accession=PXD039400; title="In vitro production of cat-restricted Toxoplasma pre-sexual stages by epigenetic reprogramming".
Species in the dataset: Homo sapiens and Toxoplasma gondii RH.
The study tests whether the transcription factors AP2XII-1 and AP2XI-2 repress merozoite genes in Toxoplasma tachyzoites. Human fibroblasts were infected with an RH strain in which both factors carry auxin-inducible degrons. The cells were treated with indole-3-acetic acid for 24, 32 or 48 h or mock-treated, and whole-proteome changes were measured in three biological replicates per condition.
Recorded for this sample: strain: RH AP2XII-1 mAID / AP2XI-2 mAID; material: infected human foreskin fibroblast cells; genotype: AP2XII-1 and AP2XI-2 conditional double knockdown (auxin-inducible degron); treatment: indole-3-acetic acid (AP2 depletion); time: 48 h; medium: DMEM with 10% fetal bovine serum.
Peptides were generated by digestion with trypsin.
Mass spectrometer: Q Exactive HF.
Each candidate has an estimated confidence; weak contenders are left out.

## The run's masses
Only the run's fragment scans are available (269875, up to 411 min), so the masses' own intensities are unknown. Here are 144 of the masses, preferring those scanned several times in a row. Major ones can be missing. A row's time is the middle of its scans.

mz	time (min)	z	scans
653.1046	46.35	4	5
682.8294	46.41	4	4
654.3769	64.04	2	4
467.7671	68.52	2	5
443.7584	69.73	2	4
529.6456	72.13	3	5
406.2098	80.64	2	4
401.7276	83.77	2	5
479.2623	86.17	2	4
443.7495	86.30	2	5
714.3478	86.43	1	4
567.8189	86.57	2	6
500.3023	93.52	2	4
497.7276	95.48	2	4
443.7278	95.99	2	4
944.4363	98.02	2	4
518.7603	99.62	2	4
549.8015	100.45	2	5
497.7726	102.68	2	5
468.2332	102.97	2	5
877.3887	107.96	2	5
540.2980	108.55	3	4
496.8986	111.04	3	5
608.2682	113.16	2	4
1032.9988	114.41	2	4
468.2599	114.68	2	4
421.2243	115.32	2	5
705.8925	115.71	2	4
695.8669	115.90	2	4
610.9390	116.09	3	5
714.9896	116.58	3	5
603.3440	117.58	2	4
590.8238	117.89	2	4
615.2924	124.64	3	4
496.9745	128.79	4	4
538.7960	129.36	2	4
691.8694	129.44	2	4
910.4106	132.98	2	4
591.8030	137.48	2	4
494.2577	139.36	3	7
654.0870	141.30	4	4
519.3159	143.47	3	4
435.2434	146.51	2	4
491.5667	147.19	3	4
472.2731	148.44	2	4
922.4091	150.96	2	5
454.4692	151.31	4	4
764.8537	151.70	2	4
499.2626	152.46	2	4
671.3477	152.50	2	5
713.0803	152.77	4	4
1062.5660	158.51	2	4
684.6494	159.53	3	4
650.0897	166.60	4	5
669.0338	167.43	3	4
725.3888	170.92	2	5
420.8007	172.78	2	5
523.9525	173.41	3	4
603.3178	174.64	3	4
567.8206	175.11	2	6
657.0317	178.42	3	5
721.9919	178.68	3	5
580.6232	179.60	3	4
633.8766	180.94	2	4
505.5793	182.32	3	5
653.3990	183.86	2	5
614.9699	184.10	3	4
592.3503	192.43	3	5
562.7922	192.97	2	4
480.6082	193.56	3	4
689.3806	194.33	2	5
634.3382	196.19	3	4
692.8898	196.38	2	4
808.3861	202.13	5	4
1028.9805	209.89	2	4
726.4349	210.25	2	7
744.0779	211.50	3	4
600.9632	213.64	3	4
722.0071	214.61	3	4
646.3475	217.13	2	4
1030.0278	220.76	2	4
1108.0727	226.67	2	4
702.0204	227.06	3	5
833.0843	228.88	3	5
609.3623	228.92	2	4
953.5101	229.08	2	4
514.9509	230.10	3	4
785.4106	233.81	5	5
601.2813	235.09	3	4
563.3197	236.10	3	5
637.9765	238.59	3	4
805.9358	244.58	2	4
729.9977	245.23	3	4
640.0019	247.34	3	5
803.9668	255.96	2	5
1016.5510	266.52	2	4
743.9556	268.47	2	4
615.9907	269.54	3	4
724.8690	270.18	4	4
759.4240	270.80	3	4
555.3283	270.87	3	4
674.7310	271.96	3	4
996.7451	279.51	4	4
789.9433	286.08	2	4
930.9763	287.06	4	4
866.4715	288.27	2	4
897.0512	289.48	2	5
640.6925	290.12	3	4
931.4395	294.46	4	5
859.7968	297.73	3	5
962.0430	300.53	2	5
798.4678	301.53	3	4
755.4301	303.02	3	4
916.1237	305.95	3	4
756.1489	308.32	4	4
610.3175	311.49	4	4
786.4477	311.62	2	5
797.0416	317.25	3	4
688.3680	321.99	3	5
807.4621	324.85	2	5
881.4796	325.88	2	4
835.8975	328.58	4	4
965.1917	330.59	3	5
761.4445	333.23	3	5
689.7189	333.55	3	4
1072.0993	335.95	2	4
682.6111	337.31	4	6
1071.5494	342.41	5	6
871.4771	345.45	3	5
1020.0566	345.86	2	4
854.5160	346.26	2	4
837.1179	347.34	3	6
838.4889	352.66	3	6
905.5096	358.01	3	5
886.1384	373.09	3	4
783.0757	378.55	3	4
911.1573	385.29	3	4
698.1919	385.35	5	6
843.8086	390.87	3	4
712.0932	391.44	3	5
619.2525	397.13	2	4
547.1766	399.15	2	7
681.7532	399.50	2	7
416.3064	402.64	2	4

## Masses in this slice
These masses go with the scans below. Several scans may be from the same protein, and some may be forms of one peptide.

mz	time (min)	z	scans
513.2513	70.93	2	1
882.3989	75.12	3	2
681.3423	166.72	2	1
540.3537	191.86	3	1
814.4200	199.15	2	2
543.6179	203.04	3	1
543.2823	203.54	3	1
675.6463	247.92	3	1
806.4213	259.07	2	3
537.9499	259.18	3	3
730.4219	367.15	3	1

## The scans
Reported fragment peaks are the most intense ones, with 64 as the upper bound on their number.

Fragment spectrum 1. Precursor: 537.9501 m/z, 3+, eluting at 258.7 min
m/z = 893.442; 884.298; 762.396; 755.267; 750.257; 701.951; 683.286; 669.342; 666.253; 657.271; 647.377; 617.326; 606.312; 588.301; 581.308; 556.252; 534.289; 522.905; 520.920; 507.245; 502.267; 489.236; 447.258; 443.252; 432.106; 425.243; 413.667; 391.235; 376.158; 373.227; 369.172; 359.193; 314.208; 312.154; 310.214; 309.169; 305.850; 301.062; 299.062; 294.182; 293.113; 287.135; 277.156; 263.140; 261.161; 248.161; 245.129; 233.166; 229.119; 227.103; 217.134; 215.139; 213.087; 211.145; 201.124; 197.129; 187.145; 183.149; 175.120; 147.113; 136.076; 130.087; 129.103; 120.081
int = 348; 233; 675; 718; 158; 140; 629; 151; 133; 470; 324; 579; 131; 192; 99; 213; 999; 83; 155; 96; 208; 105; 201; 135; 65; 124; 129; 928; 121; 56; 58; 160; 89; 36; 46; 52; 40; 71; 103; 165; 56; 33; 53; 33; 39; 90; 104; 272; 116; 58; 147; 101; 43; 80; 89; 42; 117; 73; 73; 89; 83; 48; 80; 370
Best hit: TLVEYIMDISAQTK, 99%
Assignments: 129.10 y1-H2O, 130.09 y1-NH3, 136.08 imm Y, 147.11 y1, 187.15 a2, 197.13 b2-H2O, 215.14 b2, 248.16 y2, 287.14 int SAQ, 314.21 b3, 359.19 y3-NH3, 425.24 b4-H2O, 443.25 b4, 447.26 y4, 534.29 y5, 588.30 b5-H2O, 606.31 b5, 647.38 y6, 762.40 y7, 893.44 y8

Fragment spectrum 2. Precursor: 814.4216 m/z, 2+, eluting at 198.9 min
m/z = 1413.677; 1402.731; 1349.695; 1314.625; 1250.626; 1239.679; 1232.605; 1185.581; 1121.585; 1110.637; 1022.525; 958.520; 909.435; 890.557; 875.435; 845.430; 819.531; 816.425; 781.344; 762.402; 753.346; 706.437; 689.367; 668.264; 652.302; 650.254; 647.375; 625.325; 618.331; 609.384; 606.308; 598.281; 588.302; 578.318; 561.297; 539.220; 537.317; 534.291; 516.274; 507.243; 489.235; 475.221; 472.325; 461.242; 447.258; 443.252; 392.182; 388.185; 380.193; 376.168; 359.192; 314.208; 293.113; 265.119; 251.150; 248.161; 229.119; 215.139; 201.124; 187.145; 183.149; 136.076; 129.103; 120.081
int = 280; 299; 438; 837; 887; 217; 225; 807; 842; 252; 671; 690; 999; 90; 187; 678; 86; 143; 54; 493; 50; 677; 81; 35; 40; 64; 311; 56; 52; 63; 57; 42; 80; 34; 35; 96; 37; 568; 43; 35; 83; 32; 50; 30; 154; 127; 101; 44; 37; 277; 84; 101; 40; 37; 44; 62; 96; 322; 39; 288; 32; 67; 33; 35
Against scan 1, the neutral mass is about 16.00 Da heavier. Shared peaks include scan 1's b3, b4, b5, y2, y4, y5, y6 and y7. Moved by the same mass: scan 1's y8 to 909.44.
Best hit: TLVEYIM(ox)DISAQTK, 99%
Assignments: 129.10 y1-H2O, 136.08 imm Y, 187.15 a2, 201.12 int IS, 215.14 b2, 229.12 int VE, 248.16 y2, 265.12 int EY-CO, 293.11 int EY, 314.21 b3, 359.19 y3-NH3, 388.19 int SAQT, 392.18 int VEY, 443.25 b4, 447.26 y4, 516.27 y5-H2O, 534.29 y5, 539.22 int YIM(ox)D, 578.32 a5, 588.30 b5-H2O, 606.31 b5, 647.38 y6, 762.40 y7, 909.44 y8, 958.52 y9-CH4SO, 1022.53 y9, 1121.59 y10-CH4SO, 1185.58 y10, 1250.63 y11-CH4SO, 1314.63 y11, 1349.70 y12-CH4SO

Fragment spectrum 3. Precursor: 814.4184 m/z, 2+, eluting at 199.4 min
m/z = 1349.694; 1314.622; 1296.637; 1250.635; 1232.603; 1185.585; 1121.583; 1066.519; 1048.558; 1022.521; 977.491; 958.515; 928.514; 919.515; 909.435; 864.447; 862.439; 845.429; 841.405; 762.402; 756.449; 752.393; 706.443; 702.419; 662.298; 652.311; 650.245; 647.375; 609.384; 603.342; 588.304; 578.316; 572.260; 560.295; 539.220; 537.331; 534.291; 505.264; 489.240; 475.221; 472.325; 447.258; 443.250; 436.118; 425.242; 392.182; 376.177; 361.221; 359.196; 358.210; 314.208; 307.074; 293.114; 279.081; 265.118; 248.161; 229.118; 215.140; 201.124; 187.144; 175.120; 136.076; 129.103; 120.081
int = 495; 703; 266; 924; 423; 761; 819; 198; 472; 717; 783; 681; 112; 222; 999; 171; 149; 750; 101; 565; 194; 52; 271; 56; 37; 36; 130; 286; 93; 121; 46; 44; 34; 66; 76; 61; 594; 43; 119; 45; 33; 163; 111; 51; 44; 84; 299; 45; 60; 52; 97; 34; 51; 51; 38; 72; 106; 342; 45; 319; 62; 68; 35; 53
Same precursor as scan 2. Recurring here: that scan's y4, y5, y6, y7, y8, y9, y10 and y11.
Best hit: TLVEYIM(ox)DISAQTK, 99%
Assignments: 129.10 y1-H2O, 136.08 imm Y, 187.14 a2, 201.12 int IS, 215.14 b2, 229.12 int VE, 248.16 y2, 265.12 int EY-CO, 293.11 int EY, 314.21 b3, 358.21 y3-H2O, 359.20 y3-NH3, 392.18 int VEY, 425.24 b4-H2O, 443.25 b4, 447.26 y4, 489.24 int IM(ox)DI, 505.26 int LVEY, 534.29 y5, 539.22 int YIM(ox)D, 588.30 b5-H2O, 647.38 y6, 762.40 y7, 909.44 y8, 1022.52 y9, 1121.58 y10-CH4SO, 1185.59 y10, 1250.64 y11-CH4SO, 1314.62 y11, 1349.69 y12-CH4SO

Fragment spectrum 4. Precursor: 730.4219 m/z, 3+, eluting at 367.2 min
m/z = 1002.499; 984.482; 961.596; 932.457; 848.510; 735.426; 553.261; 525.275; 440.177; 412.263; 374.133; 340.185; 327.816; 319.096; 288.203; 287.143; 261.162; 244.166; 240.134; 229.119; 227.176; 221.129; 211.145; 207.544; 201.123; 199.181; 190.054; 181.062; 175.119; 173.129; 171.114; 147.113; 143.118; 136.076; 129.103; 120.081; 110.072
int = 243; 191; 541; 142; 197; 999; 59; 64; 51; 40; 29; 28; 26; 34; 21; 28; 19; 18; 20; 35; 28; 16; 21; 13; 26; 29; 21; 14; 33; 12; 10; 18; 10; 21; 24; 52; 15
Best hit: QNVDIFAVDLILIPLHVNR, 90%
Assignments: 110.07 imm H, 120.08 imm F, 143.12 int AV-CO, 171.11 int AV, 175.12 y1, 199.18 int LI-CO, 201.12 int DI-CO, 211.15 int IP, 227.18 int LI, 229.12 int DI, 261.16 int IF, 440.18 b4-NH3, 553.26 b5-NH3, 735.43 y6, 848.51 y7, 961.60 y8, 984.48 b9-H2O, 1002.50 b9

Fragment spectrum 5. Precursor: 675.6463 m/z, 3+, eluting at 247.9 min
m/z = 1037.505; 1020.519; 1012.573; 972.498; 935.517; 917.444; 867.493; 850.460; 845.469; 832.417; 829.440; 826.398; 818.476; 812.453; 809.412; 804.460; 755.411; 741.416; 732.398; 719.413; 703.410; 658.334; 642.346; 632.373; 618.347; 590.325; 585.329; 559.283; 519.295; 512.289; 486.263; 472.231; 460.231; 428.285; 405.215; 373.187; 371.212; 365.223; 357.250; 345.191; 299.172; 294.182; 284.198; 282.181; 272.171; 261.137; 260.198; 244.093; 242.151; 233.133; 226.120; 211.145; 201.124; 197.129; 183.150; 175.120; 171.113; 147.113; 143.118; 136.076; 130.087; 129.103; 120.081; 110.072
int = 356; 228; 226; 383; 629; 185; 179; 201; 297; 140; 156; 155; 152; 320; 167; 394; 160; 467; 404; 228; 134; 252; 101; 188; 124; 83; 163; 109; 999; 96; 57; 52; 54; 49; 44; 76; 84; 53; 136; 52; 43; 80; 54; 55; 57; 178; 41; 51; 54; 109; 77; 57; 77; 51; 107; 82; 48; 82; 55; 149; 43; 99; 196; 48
Best hit: unknown

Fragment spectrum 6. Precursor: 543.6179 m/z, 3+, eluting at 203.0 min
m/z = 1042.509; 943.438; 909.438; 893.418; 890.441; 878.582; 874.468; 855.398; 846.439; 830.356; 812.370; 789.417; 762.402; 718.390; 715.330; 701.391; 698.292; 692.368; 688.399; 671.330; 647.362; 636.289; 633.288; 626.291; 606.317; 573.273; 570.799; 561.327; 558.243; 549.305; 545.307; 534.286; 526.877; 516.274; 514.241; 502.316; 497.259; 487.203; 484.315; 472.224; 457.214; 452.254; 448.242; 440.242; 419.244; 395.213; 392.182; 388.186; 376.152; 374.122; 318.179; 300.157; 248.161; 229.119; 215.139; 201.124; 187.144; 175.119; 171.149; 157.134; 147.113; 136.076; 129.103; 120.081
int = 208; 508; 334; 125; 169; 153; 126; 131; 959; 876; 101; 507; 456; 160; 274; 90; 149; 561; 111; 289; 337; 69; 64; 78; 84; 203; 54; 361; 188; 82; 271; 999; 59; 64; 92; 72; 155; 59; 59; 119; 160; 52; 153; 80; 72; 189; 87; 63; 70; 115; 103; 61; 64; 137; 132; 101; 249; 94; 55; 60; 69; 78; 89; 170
Best hit: TLVEYIM(ox)DISAQTK selected as M+1, 99%
Assignments: 129.10 y1-H2O, 136.08 imm Y, 147.11 y1, 187.14 a2, 215.14 b2, 248.16 y2, 376.15 int IM(ox)D, 388.19 int SAQT, 392.18 int VEY, 516.27 y5-H2O, 534.29 y5, 606.32 b5, 701.39 b6-H2O, 762.40 y7, 909.44 y8

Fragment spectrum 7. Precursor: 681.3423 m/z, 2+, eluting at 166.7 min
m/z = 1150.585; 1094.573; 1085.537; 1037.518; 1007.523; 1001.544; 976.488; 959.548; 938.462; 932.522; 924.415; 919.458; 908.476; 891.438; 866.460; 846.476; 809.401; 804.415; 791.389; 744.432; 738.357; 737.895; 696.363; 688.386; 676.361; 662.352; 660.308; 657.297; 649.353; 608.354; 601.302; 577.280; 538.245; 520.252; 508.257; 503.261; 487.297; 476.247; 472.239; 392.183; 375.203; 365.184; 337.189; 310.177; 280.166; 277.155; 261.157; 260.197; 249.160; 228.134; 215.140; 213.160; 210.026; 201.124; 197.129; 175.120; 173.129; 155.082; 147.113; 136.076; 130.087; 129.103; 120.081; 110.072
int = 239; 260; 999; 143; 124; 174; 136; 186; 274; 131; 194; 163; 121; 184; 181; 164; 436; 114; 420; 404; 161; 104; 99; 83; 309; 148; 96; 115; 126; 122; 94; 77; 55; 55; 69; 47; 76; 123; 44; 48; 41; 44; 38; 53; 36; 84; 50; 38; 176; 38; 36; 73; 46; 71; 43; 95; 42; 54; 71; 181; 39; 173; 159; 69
Best hit: IYFFDSLGGTNK, 99%
Assignments: 120.08 imm F, 129.10 y1-H2O, 130.09 y1-NH3, 136.08 imm Y, 147.11 y1, 228.13 int LGG, 249.16 a2, 261.16 y2, 277.16 b2, 476.25 y5, 676.36 y7, 791.39 y8, 938.46 y9, 1085.54 y10

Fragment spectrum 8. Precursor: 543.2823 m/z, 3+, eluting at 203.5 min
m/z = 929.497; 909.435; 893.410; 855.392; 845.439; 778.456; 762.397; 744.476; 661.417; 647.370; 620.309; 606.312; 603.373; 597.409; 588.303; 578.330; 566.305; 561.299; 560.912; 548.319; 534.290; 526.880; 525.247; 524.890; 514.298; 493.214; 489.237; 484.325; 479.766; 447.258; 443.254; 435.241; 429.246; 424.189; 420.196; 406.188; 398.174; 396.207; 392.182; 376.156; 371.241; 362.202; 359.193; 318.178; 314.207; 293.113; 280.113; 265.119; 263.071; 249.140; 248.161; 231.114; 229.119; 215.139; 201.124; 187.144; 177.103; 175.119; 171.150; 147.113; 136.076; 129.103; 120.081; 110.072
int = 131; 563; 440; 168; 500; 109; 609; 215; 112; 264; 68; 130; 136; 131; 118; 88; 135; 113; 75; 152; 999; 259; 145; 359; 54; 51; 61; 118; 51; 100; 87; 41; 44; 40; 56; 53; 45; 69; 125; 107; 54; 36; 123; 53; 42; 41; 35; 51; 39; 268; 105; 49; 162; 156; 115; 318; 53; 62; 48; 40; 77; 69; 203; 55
The same neutral mass as scan 3, at another charge, but 4 min later. Recurring here: that scan's b3, b4, y2, y4, y5, y6, y7 and y8.
Best hit: TLVEYIM(ox)DISAQTK, 99%
Assignments: 129.10 y1-H2O, 136.08 imm Y, 147.11 y1, 187.14 a2, 201.12 int IS, 215.14 b2, 229.12 int VE, 248.16 y2, 263.07 int M(ox)D, 265.12 int EY-CO, 293.11 int EY, 314.21 b3, 359.19 y3-NH3, 376.16 int IM(ox)D, 392.18 int VEY, 424.19 int YIM(ox), 429.25 y4-H2O, 443.25 b4, 447.26 y4, 489.24 int IM(ox)DI, 534.29 y5, 588.30 b5-H2O, 606.31 b5, 647.37 y6, 762.40 y7, 845.44 y8-CH4SO, 909.44 y8

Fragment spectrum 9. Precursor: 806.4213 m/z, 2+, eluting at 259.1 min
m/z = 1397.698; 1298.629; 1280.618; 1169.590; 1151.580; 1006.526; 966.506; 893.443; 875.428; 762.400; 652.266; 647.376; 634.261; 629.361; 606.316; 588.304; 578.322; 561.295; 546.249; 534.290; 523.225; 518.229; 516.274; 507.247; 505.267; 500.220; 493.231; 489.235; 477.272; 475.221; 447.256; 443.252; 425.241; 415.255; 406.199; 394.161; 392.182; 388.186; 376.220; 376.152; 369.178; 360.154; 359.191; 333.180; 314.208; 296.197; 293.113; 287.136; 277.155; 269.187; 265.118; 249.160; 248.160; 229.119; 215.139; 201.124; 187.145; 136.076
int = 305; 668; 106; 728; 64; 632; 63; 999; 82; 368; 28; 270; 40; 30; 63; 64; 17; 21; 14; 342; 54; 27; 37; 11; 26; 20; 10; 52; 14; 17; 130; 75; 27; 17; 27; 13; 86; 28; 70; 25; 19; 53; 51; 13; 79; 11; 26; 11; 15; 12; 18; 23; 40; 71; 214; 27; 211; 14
The same neutral mass as scan 1, at another charge and at about the same time. Shared peaks include that scan's b4, b5, y2, y4, y5, y6, y7 and y8.
Best hit: TLVEYIMDISAQTK, 99%
Assignments: 136.08 imm Y, 187.15 a2, 201.12 int IS, 215.14 b2, 229.12 int VE, 248.16 y2, 249.16 int YI-CO, 265.12 int EY-CO, 277.16 int YI, 287.14 int SAQ, 293.11 int EY, 296.20 b3-H2O, 314.21 b3, 359.19 y3-NH3, 376.22 y3, 388.19 int SAQT, 392.18 int VEY, 406.20 int EYI, 415.26 a4, 425.24 b4-H2O, 443.25 b4, 447.26 y4, 505.27 int LVEY, 516.27 y5-H2O, 523.23 int YIMD, 534.29 y5, 578.32 a5, 588.30 b5-H2O, 606.32 b5, 629.36 y6-H2O, 647.38 y6, 762.40 y7, 875.43 y8-H2O, 893.44 y8, 1006.53 y9, 1151.58 y10-H2O, 1169.59 y10, 1280.62 y11-H2O, 1298.63 y11, 1397.70 y12

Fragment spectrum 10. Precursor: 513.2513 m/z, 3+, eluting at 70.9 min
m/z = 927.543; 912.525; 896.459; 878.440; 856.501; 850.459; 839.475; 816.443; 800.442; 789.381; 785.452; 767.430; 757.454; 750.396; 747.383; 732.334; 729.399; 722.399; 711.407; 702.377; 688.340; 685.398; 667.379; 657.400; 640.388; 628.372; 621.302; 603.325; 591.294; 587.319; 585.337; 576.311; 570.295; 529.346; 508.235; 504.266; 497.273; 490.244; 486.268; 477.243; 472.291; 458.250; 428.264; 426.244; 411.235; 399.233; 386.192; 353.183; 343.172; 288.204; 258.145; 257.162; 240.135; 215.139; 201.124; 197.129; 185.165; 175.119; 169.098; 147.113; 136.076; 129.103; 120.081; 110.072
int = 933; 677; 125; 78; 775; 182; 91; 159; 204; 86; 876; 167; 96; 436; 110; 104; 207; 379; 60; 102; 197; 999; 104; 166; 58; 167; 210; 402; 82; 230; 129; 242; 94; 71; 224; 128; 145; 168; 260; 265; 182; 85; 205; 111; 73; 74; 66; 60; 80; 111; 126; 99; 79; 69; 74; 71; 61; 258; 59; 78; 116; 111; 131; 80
Best hit: QPFVMEAM(ox)AELQK, 55%; else QPFVM(ox)EAMAELQK, 5%
The doubt is over which residue is modified.
Assignments under the best match: 120.08 imm F, 129.10 y1-H2O, 147.11 y1, 257.16 y2-H2O, 258.15 y2-NH3, 732.33 b6, 789.38 y7-NH3

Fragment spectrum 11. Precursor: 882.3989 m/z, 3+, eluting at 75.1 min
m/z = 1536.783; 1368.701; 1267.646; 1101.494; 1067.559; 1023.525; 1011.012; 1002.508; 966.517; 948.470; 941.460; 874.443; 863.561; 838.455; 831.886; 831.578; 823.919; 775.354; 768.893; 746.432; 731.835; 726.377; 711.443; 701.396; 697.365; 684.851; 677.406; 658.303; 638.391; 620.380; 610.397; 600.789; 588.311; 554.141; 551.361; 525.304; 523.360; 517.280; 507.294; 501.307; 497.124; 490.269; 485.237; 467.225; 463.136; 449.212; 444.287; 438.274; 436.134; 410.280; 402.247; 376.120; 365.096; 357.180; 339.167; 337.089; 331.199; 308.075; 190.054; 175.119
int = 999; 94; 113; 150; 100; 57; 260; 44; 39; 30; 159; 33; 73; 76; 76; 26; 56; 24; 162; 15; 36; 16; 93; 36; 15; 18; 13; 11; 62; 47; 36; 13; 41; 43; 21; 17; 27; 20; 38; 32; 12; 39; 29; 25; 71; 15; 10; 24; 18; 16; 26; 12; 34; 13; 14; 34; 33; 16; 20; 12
Best hit: (ac)-M(ox)M(ox)C(cam)GAPSATQPATAETQHIADQVR, 99%
Assignments: 175.12 y1, 190.05 b1, 308.08 int M(ox)C(cam), 337.09 b2, 357.18 int PSAT, 365.10 int M(ox)C(cam)G, 402.25 y3, 436.13 int M(ox)C(cam)GA, 485.24 int PSATQ, 497.12 b3, 517.28 y4, 554.14 b4, 588.31 y5, 684.85 y12++, 701.40 y6, 768.89 y14++, 823.92 y15-H2O++, 838.46 y7, 874.44 y16-H2O++, 966.52 y8, 1002.51 y19-NH3++, 1011.01 y19++, 1067.56 y9, 1267.65 y11, 1368.70 y12, 1536.78 y14

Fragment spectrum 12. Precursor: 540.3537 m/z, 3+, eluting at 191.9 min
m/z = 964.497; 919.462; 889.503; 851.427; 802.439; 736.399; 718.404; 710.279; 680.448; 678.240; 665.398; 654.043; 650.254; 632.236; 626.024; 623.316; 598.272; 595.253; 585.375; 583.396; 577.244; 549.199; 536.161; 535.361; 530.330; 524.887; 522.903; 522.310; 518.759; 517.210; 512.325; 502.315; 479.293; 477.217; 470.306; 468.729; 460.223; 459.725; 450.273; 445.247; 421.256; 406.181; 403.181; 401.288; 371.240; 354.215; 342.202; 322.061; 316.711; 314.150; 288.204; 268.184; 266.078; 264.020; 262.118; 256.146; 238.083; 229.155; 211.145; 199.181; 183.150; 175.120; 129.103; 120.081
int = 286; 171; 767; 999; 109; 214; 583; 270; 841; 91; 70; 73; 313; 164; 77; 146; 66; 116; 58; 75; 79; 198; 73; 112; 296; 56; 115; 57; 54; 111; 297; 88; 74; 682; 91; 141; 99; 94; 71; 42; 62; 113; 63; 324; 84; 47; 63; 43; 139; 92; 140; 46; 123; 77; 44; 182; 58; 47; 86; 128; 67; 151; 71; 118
Best hit: LKVPPPPPLPLVPVR, 99%
Assignments: 175.12 y1, 211.15 b4-NH3++, 268.18 b5++, 316.71 b6++, 354.22 y3-NH3, 371.24 y3, 470.31 y4, 535.36 b5, 583.40 y5, 680.45 y6

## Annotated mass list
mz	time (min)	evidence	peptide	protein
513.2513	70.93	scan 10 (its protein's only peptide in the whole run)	QPFVMEAM(ox)AELQK (uncertain)	Uncharacterized protein (B9QH58), if the peptide is right (rests on one peptide)
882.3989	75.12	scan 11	(ac)-M(ox)M(ox)C(cam)GAPSATQPATAETQHIADQVR	CSTB
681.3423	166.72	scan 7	IYFFDSLGGTNK	Ulp1 protease family, C-terminal catalytic domain-containing protein (V4Z705)
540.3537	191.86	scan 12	LKVPPPPPLPLVPVR	Ulp1 protease family, C-terminal catalytic domain-containing protein (V4Z705)
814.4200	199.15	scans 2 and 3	TLVEYIM(ox)DISAQTK	Leucyl aminopeptidase LAP (A0A125YKM7)
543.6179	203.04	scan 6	TLVEYIM(ox)DISAQTK selected as M+1	Leucyl aminopeptidase LAP (A0A125YKM7)
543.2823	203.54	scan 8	TLVEYIM(ox)DISAQTK	Leucyl aminopeptidase LAP (A0A125YKM7)
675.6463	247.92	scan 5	no label	-
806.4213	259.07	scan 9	TLVEYIMDISAQTK	Leucyl aminopeptidase LAP (A0A125YKM7)
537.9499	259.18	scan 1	TLVEYIMDISAQTK	Leucyl aminopeptidase LAP (A0A125YKM7)
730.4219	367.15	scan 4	QNVDIFAVDLILIPLHVNR	Ulp1 protease family, C-terminal catalytic domain-containing protein (V4Z705)

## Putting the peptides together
- Scans 4, 7 and 12: 3 peptides of Ulp1 protease family, C-terminal catalytic domain-containing protein (TGVEG_214470, V4Z705, Toxoplasma gondii). These scans cover residues 506-520, 634-652 and 669-680 of its 771 residues.